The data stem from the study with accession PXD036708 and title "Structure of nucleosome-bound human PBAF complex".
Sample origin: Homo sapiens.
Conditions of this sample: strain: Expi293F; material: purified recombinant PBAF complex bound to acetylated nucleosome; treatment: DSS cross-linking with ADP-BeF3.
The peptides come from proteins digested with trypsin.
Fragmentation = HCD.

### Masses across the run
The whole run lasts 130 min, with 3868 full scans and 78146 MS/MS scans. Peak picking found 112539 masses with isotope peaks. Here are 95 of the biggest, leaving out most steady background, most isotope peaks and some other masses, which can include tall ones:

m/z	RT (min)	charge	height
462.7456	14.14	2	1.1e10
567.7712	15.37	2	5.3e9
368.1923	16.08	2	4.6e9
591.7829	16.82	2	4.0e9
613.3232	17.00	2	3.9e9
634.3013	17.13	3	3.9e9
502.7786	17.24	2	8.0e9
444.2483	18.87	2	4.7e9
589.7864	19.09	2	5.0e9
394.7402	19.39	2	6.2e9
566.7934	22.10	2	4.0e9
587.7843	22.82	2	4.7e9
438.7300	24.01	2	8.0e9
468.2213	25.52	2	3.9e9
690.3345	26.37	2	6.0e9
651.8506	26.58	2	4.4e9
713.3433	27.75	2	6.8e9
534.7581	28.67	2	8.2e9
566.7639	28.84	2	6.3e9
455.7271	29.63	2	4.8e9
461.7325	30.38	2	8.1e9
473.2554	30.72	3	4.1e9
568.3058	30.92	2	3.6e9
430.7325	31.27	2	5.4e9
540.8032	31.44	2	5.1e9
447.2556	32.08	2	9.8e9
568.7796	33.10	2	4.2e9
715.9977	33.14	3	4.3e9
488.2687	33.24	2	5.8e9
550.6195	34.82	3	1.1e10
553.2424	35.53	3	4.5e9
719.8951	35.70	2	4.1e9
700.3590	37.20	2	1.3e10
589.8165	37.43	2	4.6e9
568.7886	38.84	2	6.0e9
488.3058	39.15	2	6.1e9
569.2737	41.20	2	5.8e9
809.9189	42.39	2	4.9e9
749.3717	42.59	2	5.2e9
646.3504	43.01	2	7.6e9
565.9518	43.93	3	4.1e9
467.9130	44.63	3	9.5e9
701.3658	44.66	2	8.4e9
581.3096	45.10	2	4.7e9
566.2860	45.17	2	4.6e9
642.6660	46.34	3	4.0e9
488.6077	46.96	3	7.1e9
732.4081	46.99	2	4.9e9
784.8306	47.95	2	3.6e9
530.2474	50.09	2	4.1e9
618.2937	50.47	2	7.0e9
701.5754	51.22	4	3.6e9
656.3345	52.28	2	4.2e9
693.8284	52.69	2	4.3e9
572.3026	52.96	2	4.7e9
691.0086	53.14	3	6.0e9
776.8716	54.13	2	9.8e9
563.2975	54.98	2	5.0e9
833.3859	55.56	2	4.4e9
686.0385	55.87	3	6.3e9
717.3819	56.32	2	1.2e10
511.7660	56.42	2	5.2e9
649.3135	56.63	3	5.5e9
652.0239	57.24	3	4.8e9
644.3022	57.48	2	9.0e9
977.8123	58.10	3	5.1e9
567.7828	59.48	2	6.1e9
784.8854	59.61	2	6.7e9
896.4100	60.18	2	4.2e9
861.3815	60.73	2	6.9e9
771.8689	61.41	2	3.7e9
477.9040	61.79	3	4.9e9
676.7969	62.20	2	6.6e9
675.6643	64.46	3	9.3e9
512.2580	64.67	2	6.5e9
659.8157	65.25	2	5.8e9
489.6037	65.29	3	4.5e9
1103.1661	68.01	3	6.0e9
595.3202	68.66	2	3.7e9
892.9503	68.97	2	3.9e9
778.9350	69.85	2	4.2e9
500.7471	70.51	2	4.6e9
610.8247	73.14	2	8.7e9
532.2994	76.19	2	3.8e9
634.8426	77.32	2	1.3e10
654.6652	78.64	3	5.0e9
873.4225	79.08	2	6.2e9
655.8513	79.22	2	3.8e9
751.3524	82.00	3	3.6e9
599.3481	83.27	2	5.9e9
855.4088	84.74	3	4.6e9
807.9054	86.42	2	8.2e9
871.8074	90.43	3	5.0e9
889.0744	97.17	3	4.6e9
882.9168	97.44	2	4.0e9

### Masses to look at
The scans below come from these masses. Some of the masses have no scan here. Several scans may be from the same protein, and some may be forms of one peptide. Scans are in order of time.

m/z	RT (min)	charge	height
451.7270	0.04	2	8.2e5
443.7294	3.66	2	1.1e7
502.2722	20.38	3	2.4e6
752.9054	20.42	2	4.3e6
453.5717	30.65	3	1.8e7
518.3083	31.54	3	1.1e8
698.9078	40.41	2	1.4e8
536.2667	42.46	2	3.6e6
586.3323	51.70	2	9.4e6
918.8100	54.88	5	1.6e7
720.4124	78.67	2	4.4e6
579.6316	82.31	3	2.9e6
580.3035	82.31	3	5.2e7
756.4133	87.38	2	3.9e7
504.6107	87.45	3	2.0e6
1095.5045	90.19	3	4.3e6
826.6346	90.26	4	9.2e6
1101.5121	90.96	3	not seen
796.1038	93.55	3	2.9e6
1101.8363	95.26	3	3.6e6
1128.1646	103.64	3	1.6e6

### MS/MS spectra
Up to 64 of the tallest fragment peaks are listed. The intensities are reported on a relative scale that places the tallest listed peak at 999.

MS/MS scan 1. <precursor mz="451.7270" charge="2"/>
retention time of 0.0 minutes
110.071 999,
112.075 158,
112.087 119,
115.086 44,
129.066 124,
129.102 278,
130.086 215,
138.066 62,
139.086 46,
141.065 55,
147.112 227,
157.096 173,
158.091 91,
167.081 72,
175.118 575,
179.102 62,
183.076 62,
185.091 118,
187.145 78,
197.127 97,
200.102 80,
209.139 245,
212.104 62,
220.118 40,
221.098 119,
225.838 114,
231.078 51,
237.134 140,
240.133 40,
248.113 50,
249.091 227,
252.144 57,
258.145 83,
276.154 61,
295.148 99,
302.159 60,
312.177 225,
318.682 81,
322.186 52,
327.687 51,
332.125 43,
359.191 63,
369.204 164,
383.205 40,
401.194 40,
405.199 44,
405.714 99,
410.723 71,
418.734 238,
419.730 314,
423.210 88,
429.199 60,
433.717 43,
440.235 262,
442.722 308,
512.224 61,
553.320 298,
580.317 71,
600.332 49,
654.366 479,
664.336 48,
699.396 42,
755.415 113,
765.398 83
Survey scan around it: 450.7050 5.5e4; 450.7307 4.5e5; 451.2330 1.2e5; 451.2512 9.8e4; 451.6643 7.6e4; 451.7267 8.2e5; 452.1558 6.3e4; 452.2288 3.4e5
Match: M[Oxidation]TTLQHR 99%
Identified fragments: 110.07 is imm(H), 112.09 is imm(R-NH3), 158.09 is y1-NH3+, 175.12 is y1+, 185.09 is b2-CH4SO+, 221.10 is a2+, 231.08 is b2-H2O+, 249.09 is b2+, 295.15 is y2-NH3+, 312.18 is y2+, 318.68 is y5-H2O++, 327.69 is y5++, 332.13 is b3-H2O+, 369.20 is y6-H2O++, 419.73 is parent-CH4SO++, 423.21 is y3-NH3+, 440.24 is y3+, 442.72 is parent-H2O++, 553.32 is y4+, 654.37 is y5+, 664.34 is b6-CH4SO+, 755.42 is y6+

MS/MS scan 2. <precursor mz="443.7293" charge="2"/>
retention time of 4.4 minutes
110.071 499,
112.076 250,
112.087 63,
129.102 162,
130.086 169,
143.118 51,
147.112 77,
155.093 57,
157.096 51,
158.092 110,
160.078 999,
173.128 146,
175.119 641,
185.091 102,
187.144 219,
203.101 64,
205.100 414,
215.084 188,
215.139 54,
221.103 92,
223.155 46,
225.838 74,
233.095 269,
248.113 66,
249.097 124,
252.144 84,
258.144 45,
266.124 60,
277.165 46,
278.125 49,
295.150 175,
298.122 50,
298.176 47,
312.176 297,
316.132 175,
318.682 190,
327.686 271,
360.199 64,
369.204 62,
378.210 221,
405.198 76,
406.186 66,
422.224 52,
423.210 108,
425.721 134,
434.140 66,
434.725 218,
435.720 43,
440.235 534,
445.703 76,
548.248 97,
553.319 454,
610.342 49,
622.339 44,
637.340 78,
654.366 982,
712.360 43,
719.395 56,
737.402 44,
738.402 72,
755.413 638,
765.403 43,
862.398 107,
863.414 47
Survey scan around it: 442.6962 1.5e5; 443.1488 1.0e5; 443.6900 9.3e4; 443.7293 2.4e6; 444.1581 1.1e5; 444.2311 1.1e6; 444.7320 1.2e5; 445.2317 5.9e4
Compared with scan 1, the neutral mass is about 16.00 Da lighter. Recurring here: scan 1's y1+, y2+, y3+, y4+, y5+, y5++ and y6+. Moved by the same mass: scan 1's b2+ to 233.10.
Match: MTTLQHR 99%
Identified fragments: 110.07 is imm(H), 112.09 is imm(R-NH3), 158.09 is y1-NH3+, 175.12 is y1+, 185.09 is int. TT-H2O, 187.14 is int. TL-CO, 203.10 is int. TT, 205.10 is a2+, 215.08 is b2-H2O+, 215.14 is int. TL, 233.10 is b2+, 266.12 is int. QH, 277.17 is y4++, 295.15 is y2-NH3+, 312.18 is y2+, 316.13 is b3-H2O+, 318.68 is y5-H2O++, 327.69 is y5++, 369.20 is y6-H2O++, 378.21 is y6++, 422.22 is y3-H2O+, 423.21 is y3-NH3+, 434.73 is parent-H2O++, 440.24 is y3+, 553.32 is y4+, 637.34 is y5-NH3+, 654.37 is y5+, 737.40 is y6-H2O+, 755.41 is y6+

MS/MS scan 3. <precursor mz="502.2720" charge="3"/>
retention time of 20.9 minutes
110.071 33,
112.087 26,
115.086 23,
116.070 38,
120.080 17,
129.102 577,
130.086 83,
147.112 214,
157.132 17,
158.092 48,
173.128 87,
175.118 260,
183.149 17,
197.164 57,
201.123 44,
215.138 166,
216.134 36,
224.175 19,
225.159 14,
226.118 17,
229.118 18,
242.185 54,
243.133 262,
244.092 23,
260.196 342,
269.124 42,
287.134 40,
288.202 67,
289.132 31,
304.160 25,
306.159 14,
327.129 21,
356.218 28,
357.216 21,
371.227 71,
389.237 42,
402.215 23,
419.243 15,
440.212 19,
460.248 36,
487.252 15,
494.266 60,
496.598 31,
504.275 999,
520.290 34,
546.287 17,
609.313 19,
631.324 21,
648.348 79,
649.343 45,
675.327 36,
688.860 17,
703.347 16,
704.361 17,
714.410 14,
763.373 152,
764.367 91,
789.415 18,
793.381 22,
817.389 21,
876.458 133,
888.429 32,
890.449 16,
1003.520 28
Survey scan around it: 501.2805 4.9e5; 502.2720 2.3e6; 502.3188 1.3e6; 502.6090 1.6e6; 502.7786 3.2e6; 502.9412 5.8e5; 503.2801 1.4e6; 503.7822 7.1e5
Match: KSASKPIGFEGDLR 90%
Identified fragments: 112.09 is imm(R-NH3), 120.08 is imm(F), 158.09 is y1-NH3+, 175.12 is y1+, 216.13 is b2+, 288.20 is y2+, 460.25 is y4+, 496.60 is parent-NH3+++, 609.31 is b12++, 688.86 is y13++, 793.38 is y7+, 1003.52 is y9+

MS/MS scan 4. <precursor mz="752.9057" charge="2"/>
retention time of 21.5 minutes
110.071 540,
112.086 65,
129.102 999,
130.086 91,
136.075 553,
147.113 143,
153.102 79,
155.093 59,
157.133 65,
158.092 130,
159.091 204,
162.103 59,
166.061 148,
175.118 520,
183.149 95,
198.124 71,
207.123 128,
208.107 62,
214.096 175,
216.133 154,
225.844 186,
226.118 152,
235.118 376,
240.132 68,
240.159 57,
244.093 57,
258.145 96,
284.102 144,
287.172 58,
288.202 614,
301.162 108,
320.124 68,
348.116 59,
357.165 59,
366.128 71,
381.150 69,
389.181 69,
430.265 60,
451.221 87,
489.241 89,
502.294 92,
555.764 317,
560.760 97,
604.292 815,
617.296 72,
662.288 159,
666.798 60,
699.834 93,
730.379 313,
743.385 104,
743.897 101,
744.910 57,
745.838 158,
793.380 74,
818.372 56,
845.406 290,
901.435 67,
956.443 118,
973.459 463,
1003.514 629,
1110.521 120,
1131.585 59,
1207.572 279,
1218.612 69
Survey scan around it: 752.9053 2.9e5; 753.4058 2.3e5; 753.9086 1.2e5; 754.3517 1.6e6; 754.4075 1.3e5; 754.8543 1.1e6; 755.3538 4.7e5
The same neutral mass as scan 3, in a different charge state. Shared peaks include scan 3's b2+, y1+, y2+, y7+ and y9+.
Match: KSASKPIGFEGDLR 90%
Identified fragments: 112.09 is imm(R-NH3), 158.09 is y1-NH3+, 175.12 is y1+, 198.12 is b2-H2O+, 216.13 is b2+, 287.17 is b3+, 288.20 is y2+, 502.29 is b5+, 743.90 is parent-H2O++, 793.38 is y7+, 1003.51 is y9+

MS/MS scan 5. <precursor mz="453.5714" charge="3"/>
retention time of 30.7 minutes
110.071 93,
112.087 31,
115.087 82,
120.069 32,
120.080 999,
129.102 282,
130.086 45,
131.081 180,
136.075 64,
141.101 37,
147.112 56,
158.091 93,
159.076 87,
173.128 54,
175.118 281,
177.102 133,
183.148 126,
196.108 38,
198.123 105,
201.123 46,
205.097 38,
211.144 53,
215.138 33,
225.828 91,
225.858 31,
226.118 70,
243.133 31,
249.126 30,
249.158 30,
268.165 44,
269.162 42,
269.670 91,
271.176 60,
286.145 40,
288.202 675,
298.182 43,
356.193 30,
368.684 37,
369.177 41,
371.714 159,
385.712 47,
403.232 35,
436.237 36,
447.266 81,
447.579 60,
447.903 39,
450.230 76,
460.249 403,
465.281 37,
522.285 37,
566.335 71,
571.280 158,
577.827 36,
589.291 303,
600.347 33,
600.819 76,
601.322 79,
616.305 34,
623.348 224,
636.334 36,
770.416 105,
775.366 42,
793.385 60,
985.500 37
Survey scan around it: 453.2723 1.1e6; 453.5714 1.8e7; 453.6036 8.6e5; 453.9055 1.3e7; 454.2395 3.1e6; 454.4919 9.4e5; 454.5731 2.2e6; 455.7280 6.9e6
Against scan 3, this peptide measures about 146.10 Da lighter. Shared peaks include that scan's y1+, y2+, y4+ and y7+.
Match: SAS[Dehydrated]KPIGFEGDLR 80%
Identified fragments: 112.09 is imm(R-NH3), 120.08 is imm(F), 131.08 is a2+, 158.09 is y1-NH3+, 159.08 is b2+, 175.12 is y1+, 177.10 is int. GF-CO, 183.15 is int. PI-CO, 198.12 is int. S[Dehydrated]K, 205.10 is int. GF, 211.14 is int. PI, 268.17 is int. PIG, 269.16 is int. AS[Dehydrated]K, 271.18 is y2-NH3+, 286.15 is y5-H2O++, 288.20 is y2+, 356.19 is b4+, 368.68 is y6++, 385.71 is b8++, 403.23 is y3+, 450.23 is b9++, 460.25 is y4+, 571.28 is y5-H2O+, 589.29 is y5+, 600.82 is y11++, 601.32 is y11++ M+1, 623.35 is b7+, 636.33 is y12++, 770.42 is b8+, 775.37 is y7-H2O+, 793.39 is y7+, 985.50 is y9-H2O+

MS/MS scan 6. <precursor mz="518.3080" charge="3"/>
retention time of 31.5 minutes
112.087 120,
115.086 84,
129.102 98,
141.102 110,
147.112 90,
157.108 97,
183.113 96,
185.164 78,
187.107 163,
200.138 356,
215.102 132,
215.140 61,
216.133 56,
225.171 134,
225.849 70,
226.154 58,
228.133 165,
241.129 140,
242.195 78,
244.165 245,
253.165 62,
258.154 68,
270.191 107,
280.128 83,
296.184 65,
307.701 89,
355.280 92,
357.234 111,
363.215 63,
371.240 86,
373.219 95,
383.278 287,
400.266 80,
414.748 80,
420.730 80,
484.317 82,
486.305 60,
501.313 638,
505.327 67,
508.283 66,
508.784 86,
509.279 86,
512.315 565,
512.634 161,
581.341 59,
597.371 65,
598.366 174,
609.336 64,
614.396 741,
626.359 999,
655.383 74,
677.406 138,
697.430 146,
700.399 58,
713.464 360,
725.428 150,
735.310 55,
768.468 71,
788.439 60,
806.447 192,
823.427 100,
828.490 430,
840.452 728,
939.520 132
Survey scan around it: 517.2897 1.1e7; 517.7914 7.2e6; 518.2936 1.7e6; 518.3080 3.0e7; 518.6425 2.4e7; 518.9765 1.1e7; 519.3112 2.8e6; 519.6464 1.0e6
Match: RIIENVDVITRPK 99%
Identified fragments: 112.09 is imm(R-NH3), 129.10 is y1-H2O+, 147.11 is y1+, 187.11 is int. VD-CO, 215.10 is int. VD, 215.14 is int. IT, 226.15 is y2-H2O+, 242.20 is a2+, 244.17 is y2+, 253.17 is b2-NH3+, 258.15 is int. TR, 270.19 is b2+, 307.70 is y5++, 355.28 is a3+, 357.23 is y6++, 363.22 is b6++, 371.24 is int. ITR, 383.28 is b3+, 400.27 is y3+, 414.75 is y7++, 420.73 is b7++, 501.31 is y4+, 512.32 is b4+, 512.63 is parent-NH3+++, 597.37 is y5-NH3+, 598.37 is a5+, 609.34 is b5-NH3+, 614.40 is y5+, 626.36 is b5+, 655.38 is b11++, 697.43 is a6+, 713.46 is y6+, 725.43 is b6+, 823.43 is b7-NH3+, 828.49 is y7+, 840.45 is b7+, 939.52 is b8+

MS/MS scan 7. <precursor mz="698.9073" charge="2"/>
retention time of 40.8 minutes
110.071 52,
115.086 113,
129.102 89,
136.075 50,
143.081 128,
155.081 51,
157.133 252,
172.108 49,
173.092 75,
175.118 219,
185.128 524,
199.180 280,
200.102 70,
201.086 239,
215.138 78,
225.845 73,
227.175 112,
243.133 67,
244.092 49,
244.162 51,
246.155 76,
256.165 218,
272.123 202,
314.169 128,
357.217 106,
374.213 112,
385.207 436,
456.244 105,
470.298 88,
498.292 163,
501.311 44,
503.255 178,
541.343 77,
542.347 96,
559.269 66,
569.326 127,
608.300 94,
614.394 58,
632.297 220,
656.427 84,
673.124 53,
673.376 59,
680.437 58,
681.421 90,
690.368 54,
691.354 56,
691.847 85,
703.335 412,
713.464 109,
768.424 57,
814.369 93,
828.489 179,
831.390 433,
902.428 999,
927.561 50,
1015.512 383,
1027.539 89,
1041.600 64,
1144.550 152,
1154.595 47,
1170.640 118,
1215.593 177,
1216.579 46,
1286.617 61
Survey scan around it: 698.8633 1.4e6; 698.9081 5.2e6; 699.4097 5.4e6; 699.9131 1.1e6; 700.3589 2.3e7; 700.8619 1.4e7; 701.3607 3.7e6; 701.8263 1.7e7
Compared with scan 6, this peptide measures about 156.10 Da lighter. The peaks in common include that scan's y2+, y4+, y5+, y6+ and y7+. Moved by the same mass: scan 6's b3+ to 227.18 (b2+ here), b6+ to 569.33 (b5+ here).
Match: IIENVDVITRPK 90%
Identified fragments: 129.10 is y1-H2O+, 199.18 is a2+, 227.18 is b2+, 244.16 is y2+, 501.31 is y4+, 569.33 is b5+, 614.39 is y5+, 713.46 is y6+, 828.49 is y7+, 927.56 is y8+, 1041.60 is y9+, 1170.64 is y10+

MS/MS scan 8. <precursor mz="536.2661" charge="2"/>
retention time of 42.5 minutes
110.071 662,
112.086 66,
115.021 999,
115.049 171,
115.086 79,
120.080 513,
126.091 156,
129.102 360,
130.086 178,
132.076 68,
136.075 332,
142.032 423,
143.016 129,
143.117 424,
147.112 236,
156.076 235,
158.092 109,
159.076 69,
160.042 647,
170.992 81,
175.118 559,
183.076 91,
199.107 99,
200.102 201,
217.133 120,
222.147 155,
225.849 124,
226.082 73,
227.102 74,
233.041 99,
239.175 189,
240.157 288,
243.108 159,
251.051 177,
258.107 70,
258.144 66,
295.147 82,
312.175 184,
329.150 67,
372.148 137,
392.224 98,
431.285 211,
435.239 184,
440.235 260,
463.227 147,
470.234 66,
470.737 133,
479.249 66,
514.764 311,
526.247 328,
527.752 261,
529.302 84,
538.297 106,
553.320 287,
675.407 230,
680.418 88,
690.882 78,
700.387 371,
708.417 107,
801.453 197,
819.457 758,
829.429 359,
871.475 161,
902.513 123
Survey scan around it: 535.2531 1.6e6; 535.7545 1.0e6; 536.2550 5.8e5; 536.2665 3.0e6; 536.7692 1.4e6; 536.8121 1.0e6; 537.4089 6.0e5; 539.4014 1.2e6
Match: [Carbamyl]-AQEFLQHR 90%
Identified fragments: 110.07 is imm(H), 112.09 is imm(R-NH3), 115.05 is b1+, 120.08 is imm(F), 158.09 is y1-NH3+, 175.12 is y1+, 226.08 is b2-NH3+, 243.11 is b2+, 295.15 is y2-NH3+, 312.18 is y2+, 372.15 is b3+, 440.24 is y3+, 470.74 is y7-NH3++, 479.25 is y7++, 527.75 is parent-NH3++, 553.32 is y4+, 700.39 is y5+, 829.43 is y6+

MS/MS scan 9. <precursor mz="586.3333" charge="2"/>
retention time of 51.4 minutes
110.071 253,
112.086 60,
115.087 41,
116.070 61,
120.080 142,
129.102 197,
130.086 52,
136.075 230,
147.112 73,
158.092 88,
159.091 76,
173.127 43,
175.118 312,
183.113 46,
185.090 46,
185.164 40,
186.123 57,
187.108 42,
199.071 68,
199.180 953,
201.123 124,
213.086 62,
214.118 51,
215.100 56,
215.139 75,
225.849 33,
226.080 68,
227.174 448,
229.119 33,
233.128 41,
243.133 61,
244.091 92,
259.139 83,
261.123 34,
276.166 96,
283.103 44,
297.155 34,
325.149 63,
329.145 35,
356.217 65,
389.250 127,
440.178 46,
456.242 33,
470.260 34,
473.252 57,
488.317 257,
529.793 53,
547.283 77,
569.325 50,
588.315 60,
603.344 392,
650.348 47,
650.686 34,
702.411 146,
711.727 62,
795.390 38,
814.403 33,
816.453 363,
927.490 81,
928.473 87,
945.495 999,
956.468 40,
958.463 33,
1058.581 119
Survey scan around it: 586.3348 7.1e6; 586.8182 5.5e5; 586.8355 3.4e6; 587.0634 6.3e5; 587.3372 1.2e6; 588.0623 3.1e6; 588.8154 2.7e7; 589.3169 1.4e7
Compared with scan 7, this peptide measures about 225.15 Da lighter. Recurring here: scan 7's b2+ and b5+. Moved by the same mass: scan 7's y4+ to 276.17 (y2+ here), y5+ to 389.25 (y3+ here), y6+ to 488.32 (y4+ here), y7+ to 603.34 (y5+ here), y8+ to 702.41 (y6+ here).
Match: IIENVDVITR 99%
Identified fragments: 112.09 is imm(R-NH3), 158.09 is y1-NH3+, 175.12 is y1+, 186.12 is int. NV-CO, 187.11 is int. VD-CO, 199.18 is a2+, 214.12 is int. NV, 215.10 is int. VD, 215.14 is int. IT, 226.08 is int. EN-H2O, 227.17 is b2+, 243.13 is int. IE, 244.09 is int. EN, 259.14 is y2-NH3+, 276.17 is y2+, 329.15 is int. NVD, 356.22 is b3+, 389.25 is y3+, 456.24 is int. IENV, 470.26 is b4+, 473.25 is y8++, 488.32 is y4+, 529.79 is y9++, 569.33 is b5+, 603.34 is y5+, 702.41 is y6+, 816.45 is y7+, 927.49 is y8-H2O+, 928.47 is y8-NH3+, 945.50 is y8+, 1058.58 is y9+

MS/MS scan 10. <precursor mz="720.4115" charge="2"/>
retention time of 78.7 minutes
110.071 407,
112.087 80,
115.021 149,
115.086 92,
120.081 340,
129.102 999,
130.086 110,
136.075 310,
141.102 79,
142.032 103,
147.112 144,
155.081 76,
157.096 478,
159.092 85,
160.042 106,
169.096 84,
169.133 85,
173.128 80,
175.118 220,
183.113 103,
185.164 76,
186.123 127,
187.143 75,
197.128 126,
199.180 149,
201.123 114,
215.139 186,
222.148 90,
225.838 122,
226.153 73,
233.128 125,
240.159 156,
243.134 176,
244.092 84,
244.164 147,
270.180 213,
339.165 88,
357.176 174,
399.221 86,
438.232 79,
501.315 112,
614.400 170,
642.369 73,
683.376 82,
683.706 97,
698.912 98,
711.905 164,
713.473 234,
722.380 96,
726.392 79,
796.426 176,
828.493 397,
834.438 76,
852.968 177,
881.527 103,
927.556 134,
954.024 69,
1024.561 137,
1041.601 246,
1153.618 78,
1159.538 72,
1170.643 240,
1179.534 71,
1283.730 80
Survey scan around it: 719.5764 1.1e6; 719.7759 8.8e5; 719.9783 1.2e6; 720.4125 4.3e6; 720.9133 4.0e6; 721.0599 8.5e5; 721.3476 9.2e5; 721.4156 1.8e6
Relative to scan 7, the neutral mass is about 43.01 Da heavier. The peaks in common include that scan's y2+, y4+, y5+, y6+, y7+, y8+, y9+ and y10+. Moved by the same mass: scan 7's b2+ to 270.18.
Match: [Carbamyl]-IIENVDVITRPK 90%
Identified fragments: 112.09 is imm(R-NH3), 129.10 is a1+, 130.09 is y1-NH3+, 147.11 is y1+, 157.10 is b1+, 187.14 is int. IT-CO, 197.13 is int. IT-H2O, 215.14 is int. IT, 226.15 is y2-H2O+, 243.13 is int. IE, 244.09 is int. EN, 244.16 is y2+, 270.18 is b2+, 339.17 is int. IEN-H2O, 357.18 is int. IEN, 399.22 is b3+, 501.32 is y4+, 614.40 is y5+, 642.37 is y11++, 711.91 is parent-NH3++, 713.47 is y6+, 828.49 is y7+, 927.56 is y8+, 1041.60 is y9+, 1153.62 is y10-NH3+, 1170.64 is y10+, 1283.73 is y11+

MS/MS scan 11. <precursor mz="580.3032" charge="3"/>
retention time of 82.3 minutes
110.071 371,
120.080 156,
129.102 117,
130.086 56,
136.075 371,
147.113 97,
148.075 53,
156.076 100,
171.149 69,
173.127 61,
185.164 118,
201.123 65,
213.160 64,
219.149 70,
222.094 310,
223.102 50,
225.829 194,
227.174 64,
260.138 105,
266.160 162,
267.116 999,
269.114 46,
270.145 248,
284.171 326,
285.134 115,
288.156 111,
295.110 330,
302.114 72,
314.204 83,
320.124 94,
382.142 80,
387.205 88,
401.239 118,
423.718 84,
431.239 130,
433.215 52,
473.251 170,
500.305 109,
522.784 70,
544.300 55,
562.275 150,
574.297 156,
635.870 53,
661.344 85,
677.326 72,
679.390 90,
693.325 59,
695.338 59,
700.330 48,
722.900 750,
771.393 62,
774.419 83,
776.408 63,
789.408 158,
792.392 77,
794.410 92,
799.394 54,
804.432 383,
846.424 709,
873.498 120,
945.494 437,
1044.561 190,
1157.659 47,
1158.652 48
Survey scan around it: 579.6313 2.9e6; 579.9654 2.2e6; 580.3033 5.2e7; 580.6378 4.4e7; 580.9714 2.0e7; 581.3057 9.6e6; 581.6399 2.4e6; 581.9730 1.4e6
Match: MYSSILVVGGGLMFHK 99%
Identified fragments: 110.07 is imm(H), 120.08 is imm(F), 129.10 is y1-H2O+, 130.09 is y1-NH3+, 136.08 is imm(Y), 147.11 is y1+, 173.13 is int. SI-CO, 185.16 is int. LV-CO, 201.12 is int. SI, 213.16 is int. LV, 227.17 is int. IL, 266.16 is y2-H2O+, 267.12 is a2+, 270.15 is int. SSI-H2O, 284.17 is y2+, 285.13 is int. FH, 288.16 is int. SSI, 295.11 is b2+, 314.20 is int. SIL, 382.14 is b3+, 401.24 is int. SSIL, 423.72 is y8++, 431.24 is y3+, 473.25 is y9++, 522.78 is y10++, 562.28 is y4+, 574.30 is parent-H2O+++, 635.87 is y12++, 677.33 is b6-H2O+, 679.39 is y13++, 695.34 is b6+, 722.90 is y14++, 776.41 is b7-H2O+, 789.41 is y7+, 794.41 is b7+, 804.43 is y15++, 846.42 is y8+, 945.49 is y9+, 1044.56 is y10+, 1157.66 is y11+, 1158.65 is y11+ M+1

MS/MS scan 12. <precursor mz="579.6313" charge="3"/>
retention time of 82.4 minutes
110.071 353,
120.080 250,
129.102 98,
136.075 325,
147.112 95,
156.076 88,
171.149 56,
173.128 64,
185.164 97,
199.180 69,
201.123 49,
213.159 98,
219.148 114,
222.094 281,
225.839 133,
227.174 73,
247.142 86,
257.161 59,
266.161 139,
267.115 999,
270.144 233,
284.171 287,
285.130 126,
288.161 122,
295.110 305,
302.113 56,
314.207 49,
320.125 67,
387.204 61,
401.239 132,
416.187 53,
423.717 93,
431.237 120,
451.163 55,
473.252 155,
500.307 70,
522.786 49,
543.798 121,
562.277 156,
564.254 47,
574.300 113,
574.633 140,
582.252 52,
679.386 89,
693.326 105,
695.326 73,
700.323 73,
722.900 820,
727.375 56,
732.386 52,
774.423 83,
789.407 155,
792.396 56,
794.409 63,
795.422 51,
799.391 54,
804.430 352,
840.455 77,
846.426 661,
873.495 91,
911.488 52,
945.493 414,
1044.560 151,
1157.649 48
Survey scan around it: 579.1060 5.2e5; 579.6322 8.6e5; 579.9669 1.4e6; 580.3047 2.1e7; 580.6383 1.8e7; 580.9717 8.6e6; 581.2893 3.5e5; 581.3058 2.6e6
Match: M[Oxidation]YS[Dehydrated]SILVVGGGLMFHK 45%
Identified fragments: 110.07 is imm(H), 120.08 is imm(F), 129.10 is y1-H2O+, 136.08 is imm(Y), 147.11 is y1+, 266.16 is y2-H2O+, 270.14 is int. S[Dehydrated]SI, 284.17 is y2+, 302.11 is int. YS[Dehydrated]S-H2O, 314.21 is int. SIL, 320.13 is int. YS[Dehydrated]S, 423.72 is y8++, 431.24 is y3+, 473.25 is y9++, 522.79 is y10++, 562.28 is y4+, 679.39 is y13++, 693.33 is b6+, 732.39 is y6+, 789.41 is y7+, 792.40 is b7+, 795.42 is y15++, 846.43 is y8+, 945.49 is y9+, 1044.56 is y10+, 1157.65 is y11+

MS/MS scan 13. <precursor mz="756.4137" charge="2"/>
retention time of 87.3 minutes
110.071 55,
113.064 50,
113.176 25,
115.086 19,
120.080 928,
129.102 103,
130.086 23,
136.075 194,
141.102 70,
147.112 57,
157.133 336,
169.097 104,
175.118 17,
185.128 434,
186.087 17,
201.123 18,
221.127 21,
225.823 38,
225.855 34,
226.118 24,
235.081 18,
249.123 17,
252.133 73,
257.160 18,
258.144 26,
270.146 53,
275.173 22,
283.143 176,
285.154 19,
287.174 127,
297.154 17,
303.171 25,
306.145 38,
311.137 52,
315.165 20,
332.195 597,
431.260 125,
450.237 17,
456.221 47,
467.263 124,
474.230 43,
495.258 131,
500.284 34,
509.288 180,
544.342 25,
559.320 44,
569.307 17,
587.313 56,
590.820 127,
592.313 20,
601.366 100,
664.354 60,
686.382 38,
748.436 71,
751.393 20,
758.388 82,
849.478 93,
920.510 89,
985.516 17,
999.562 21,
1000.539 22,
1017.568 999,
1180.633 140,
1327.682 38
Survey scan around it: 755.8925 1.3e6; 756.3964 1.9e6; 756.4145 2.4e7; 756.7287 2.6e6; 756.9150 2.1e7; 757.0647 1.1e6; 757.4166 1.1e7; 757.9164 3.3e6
Match: ALFYPATFGIVGQK 99%
Identified fragments: 120.08 is imm(F), 129.10 is y1-H2O+, 130.09 is y1-NH3+, 136.08 is imm(Y), 141.10 is int. PA-CO, 147.11 is y1+, 157.13 is a2+, 169.10 is int. PA, 185.13 is b2+, 186.09 is int. GQ, 221.13 is int. TF-CO, 249.12 is int. TF, 252.13 is int. PAT-H2O, 257.16 is y2-H2O+, 258.14 is y2-NH3+, 270.15 is int. PAT, 275.17 is y2+, 283.14 is int. FY-CO, 285.15 is int. VGQ, 306.15 is int. TFG, 311.14 is int. FY, 315.17 is y3-NH3+, 332.20 is b3+, 431.26 is y4+, 467.26 is a4+, 474.23 is int. PATFG, 495.26 is b4+, 500.28 is y10-H2O++, 509.29 is y10++, 544.34 is y5+, 587.31 is int. PATFGI, 590.82 is y11++, 592.31 is b5+, 601.37 is y6+, 664.35 is y12++, 748.44 is y7+, 849.48 is y8+, 920.51 is y9+, 999.56 is y10-H2O+, 1000.54 is y10-NH3+, 1017.57 is y10+, 1180.63 is b11+

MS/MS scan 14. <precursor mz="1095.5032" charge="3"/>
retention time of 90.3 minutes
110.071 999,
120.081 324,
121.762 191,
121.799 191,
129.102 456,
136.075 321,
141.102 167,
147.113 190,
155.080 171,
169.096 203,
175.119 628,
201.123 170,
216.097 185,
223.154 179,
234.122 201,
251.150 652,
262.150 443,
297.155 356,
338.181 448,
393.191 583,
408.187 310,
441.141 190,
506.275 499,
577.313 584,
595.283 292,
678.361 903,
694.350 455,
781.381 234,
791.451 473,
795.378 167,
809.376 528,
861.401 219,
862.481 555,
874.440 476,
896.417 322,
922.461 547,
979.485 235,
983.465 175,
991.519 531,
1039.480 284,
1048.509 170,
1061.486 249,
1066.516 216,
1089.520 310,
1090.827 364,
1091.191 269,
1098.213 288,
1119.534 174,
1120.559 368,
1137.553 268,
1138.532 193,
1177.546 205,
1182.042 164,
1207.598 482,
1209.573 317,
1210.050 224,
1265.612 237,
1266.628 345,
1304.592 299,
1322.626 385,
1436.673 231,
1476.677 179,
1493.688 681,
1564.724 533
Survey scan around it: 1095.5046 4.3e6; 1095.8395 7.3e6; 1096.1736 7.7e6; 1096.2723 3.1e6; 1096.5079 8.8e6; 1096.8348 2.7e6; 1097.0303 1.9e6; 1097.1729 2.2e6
Match: LHSQEVDLGSAQGD[Dehydrated]GLMAGNDSEEALTALMSR 85%
Identified fragments: 110.07 is imm(H), 175.12 is y1+, 216.10 is int. SQ, 223.15 is a2+, 251.15 is b2+, 262.15 is y2+, 338.18 is b3+, 393.19 is y3+, 506.28 is y4+, 577.31 is y5+, 595.28 is b5+, 678.36 is y6+, 694.35 is b6+, 781.38 is a7+, 791.45 is y7+, 795.38 is b16++, 809.38 is b7+, 862.48 is y8+, 896.42 is b18++, 922.46 is b8+, 979.49 is b9+, 991.52 is y9+, 1048.51 is b10-H2O+, 1066.52 is b10+, 1119.53 is b11-H2O+, 1120.56 is y10+, 1137.55 is b11+, 1182.04 is y24++, 1207.60 is y11+, 1265.61 is b12+, 1322.63 is b13+, 1436.67 is y13+, 1476.68 is b15+, 1493.69 is y14+, 1564.72 is y15+

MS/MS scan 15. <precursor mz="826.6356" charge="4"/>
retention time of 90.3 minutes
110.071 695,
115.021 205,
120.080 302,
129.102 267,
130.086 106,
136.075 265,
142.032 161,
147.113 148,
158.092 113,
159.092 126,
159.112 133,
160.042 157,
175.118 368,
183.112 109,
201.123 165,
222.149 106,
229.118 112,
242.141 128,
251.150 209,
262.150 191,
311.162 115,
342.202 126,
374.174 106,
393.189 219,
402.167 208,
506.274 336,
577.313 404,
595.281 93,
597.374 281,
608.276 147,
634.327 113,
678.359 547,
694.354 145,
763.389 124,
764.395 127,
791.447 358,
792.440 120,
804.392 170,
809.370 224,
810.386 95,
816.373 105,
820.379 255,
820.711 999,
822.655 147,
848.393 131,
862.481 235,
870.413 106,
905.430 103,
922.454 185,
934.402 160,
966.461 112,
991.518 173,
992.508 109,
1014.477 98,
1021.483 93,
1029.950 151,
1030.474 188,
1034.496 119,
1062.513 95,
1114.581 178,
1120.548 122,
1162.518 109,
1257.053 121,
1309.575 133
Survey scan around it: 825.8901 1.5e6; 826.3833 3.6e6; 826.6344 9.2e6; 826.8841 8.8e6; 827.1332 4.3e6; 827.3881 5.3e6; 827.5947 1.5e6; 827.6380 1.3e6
Match: LHSQEVDLGSAQGDGLMAGNDSEEALTALMSR at M+1 98%
Identified fragments: 110.07 is imm(H), 158.09 is y1-NH3+, 175.12 is y1+, 201.12 is int. EV-CO, 229.12 is int. EV, 251.15 is b2+, 262.15 is y2+, 393.19 is y3+, 506.27 is y4+, 577.31 is y5+, 595.28 is b5+, 678.36 is y6+, 694.35 is b6+, 791.45 is y7+, 804.39 is b16++, 809.37 is b7+, 848.39 is y16++, 862.48 is y8+, 905.43 is b18++, 922.45 is b8+, 991.52 is y9+, 1120.55 is y10+, 1162.52 is y23++

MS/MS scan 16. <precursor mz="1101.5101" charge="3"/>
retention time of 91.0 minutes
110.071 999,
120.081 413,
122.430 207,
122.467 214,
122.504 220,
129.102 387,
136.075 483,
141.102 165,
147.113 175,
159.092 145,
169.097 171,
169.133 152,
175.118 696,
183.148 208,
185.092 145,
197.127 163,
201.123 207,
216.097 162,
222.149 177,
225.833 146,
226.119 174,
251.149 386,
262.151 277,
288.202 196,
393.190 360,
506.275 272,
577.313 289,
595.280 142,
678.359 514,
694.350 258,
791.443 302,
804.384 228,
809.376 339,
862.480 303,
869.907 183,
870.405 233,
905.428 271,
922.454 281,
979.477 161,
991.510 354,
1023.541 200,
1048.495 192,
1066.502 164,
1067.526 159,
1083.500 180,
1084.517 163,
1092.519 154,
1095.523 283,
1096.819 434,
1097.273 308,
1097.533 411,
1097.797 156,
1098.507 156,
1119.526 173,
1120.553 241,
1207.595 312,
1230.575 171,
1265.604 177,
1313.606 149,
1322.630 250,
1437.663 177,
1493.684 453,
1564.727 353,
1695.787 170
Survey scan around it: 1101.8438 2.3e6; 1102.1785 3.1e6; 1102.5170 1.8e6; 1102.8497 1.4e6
Relative to scan 14, the neutral mass is about 18.02 Da heavier. The peaks in common include that scan's y6+, y7+, y8+, y9+, y10+, y11+, y14+ and y15+. Moved by the same mass, divided by the ion's charge: scan 14's b16++ to 804.38, b18++ to 905.43.
Match: LHSQEVDLGSAQGDGLMAGNDSEEALTALMSR 99%
Identified fragments: 110.07 is imm(H), 175.12 is y1+, 216.10 is int. SQ, 251.15 is b2+, 262.15 is y2+, 393.19 is y3+, 506.28 is y4+, 577.31 is y5+, 595.28 is b5+, 678.36 is y6+, 694.35 is b6+, 791.44 is y7+, 804.38 is b16++, 809.38 is b7+, 862.48 is y8+, 869.91 is b17++, 870.41 is b17++ M+1, 905.43 is b18++, 922.45 is b8+, 979.48 is b9+, 991.51 is y9+, 1048.50 is b10-H2O+, 1066.50 is b10+, 1083.50 is y21++, 1119.53 is b11-H2O+, 1120.55 is y10+, 1207.60 is y11+, 1265.60 is b12+, 1322.63 is b13+, 1437.66 is b14+, 1493.68 is y14+, 1564.73 is y15+, 1695.79 is y16+

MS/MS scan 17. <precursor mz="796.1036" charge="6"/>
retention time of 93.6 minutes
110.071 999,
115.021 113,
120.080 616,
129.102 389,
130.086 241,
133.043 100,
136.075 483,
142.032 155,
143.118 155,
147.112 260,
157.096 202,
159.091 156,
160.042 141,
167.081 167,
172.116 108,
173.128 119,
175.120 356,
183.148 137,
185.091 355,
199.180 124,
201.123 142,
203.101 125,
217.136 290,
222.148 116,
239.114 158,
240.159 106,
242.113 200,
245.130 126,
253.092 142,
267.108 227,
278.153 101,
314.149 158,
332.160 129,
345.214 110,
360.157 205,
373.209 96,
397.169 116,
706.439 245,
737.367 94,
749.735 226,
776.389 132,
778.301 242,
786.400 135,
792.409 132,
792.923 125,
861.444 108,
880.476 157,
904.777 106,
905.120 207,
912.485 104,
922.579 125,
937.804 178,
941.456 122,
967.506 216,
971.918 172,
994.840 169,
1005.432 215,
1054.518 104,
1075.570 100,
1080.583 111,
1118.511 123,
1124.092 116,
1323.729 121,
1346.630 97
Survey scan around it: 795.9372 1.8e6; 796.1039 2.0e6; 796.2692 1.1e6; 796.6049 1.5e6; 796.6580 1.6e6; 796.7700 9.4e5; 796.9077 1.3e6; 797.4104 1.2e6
Match: unassigned

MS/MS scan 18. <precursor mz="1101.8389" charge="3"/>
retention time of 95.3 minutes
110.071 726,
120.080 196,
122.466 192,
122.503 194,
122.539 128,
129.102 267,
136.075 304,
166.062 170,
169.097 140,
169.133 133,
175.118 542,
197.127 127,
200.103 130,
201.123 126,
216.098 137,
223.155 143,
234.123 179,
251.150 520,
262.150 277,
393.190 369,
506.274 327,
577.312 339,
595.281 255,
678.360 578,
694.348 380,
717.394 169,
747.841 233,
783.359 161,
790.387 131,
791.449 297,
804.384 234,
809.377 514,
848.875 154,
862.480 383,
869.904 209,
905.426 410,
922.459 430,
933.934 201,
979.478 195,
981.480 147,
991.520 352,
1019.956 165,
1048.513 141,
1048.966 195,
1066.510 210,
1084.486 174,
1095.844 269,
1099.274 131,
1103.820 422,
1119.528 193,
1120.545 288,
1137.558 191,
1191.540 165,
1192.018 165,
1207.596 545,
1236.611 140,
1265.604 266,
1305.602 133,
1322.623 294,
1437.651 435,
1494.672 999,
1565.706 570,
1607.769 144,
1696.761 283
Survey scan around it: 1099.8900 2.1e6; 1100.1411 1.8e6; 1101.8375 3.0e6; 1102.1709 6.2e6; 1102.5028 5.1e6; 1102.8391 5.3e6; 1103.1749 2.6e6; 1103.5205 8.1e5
Compared with scan 16, the neutral mass is about 0.99 Da heavier. The peaks in common include scan 16's y3+, y4+, y5+, y6+, y7+, y8+, y9+ and y11+. Shifted by that mass: scan 16's y15+ to 1565.71, y16+ to 1696.76.
Match: LHSQEVDLGSAQGDGLMAGN[Deamidated]DSEEALTALMSR 90%
Identified fragments: 110.07 is imm(H), 175.12 is y1+, 200.10 is int. AQ, 216.10 is int. SQ, 223.16 is a2+, 251.15 is b2+, 262.15 is y2+, 393.19 is y3+, 506.27 is y4+, 577.31 is y5+, 595.28 is b5+, 678.36 is y6+, 694.35 is b6+, 747.84 is b15++, 783.36 is y15++, 791.45 is y7+, 804.38 is b16++, 809.38 is b7+, 848.88 is y16++, 862.48 is y8+, 869.90 is b17++, 905.43 is b18++, 922.46 is b8+, 933.93 is b19++, 979.48 is b9+, 991.52 is y9+, 1019.96 is y20++, 1048.51 is b10-H2O+, 1048.97 is b21++, 1066.51 is b10+, 1095.84 is parent-H2O+++, 1119.53 is b11-H2O+, 1137.56 is b11+, 1191.54 is y24++, 1207.60 is y11+, 1265.60 is b12+, 1305.60 is y26++, 1322.62 is b13+, 1437.65 is b14+, 1494.67 is b15+, 1565.71 is y15+, 1607.77 is b16+, 1696.76 is y16+

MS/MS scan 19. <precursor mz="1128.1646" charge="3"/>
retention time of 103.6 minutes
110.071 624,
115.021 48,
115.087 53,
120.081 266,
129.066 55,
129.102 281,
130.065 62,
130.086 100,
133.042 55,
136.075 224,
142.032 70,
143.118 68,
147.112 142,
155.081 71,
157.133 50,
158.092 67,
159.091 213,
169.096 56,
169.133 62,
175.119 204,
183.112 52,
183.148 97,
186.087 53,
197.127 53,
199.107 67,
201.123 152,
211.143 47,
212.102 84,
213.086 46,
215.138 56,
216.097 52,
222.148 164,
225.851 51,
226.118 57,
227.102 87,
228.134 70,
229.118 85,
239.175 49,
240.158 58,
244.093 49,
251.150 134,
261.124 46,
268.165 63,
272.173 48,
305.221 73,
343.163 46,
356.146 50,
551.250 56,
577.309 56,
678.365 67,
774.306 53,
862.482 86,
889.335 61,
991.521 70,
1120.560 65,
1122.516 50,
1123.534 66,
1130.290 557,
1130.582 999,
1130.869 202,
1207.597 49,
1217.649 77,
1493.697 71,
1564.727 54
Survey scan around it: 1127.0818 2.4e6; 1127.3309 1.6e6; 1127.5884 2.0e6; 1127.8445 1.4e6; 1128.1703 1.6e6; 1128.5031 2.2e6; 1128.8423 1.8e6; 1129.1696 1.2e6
Compared with scan 16, this peptide measures about 79.96 Da heavier. Shared peaks include that scan's y5+, y6+, y8+, y9+, y10+, y11+, y14+ and y15+. Shifted by that mass: that scan's b6+ to 774.31, b7+ to 889.34.
Match: LHS[Phospho]QEVDLGSAQGDGLMAGNDSEEALTALMSR 80%
Identified fragments: 110.07 is imm(H), 158.09 is y1-NH3+, 175.12 is y1+, 216.10 is int. GSA, 251.15 is b2+, 577.31 is y5+, 678.37 is y6+, 774.31 is b6+, 862.48 is y8+, 889.34 is b7+, 991.52 is y9+, 1120.56 is y10+, 1207.60 is y11+, 1493.70 is y14+, 1564.73 is y15+

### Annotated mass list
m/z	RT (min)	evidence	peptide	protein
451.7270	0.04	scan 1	M[Oxidation]TTLQHR	ACTR8
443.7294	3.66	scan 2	MTTLQHR	ACTR8
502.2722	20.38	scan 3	KSASKPIGFEGDLR	ACTR8
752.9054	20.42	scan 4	KSASKPIGFEGDLR	ACTR8
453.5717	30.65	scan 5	SAS[Dehydrated]KPIGFEGDLR (uncertain)	ACTR8, if the peptide is right
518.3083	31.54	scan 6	RIIENVDVITRPK	ACTR8
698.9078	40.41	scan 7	IIENVDVITRPK	ACTR8
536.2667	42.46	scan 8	[Carbamyl]-AQEFLQHR	ACTR8
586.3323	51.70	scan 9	IIENVDVITR	ACTR8
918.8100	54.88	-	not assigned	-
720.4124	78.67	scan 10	[Carbamyl]-IIENVDVITRPK	ACTR8
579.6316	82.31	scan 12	M[Oxidation]YS[Dehydrated]SILVVGGGLMFHK (only a guess)	ACTR8, if the peptide is right
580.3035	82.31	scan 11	MYSSILVVGGGLMFHK	ACTR8
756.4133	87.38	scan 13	ALFYPATFGIVGQK	ACTR8
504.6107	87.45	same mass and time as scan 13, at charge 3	ALFYPATFGIVGQK	ACTR8
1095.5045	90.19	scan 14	LHSQEVDLGSAQGD[Dehydrated]GLMAGNDSEEALTALMSR	ACTR8
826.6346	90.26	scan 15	LHSQEVDLGSAQGDGLMAGNDSEEALTALMSR at M+1	ACTR8
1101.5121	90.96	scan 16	LHSQEVDLGSAQGDGLMAGNDSEEALTALMSR	ACTR8
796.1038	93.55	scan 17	not assigned	-
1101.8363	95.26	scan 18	LHSQEVDLGSAQGDGLMAGN[Deamidated]DSEEALTALMSR	ACTR8
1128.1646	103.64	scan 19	LHS[Phospho]QEVDLGSAQGDGLMAGNDSEEALTALMSR (uncertain)	ACTR8, if the peptide is right

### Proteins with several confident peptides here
- Scans 1, 2, 3, 4, 6, 7, 8, 9, 10, 11, 13, 14, 15, 16 and 18: 9 peptides of Actin-related protein 8 (ACTR8, Q9H981). These scans cover residues 391-411, 443-456, 466-497, 531-554 and 565-577 of its 624 residues. Scans 5, 12 and 19 may belong here too.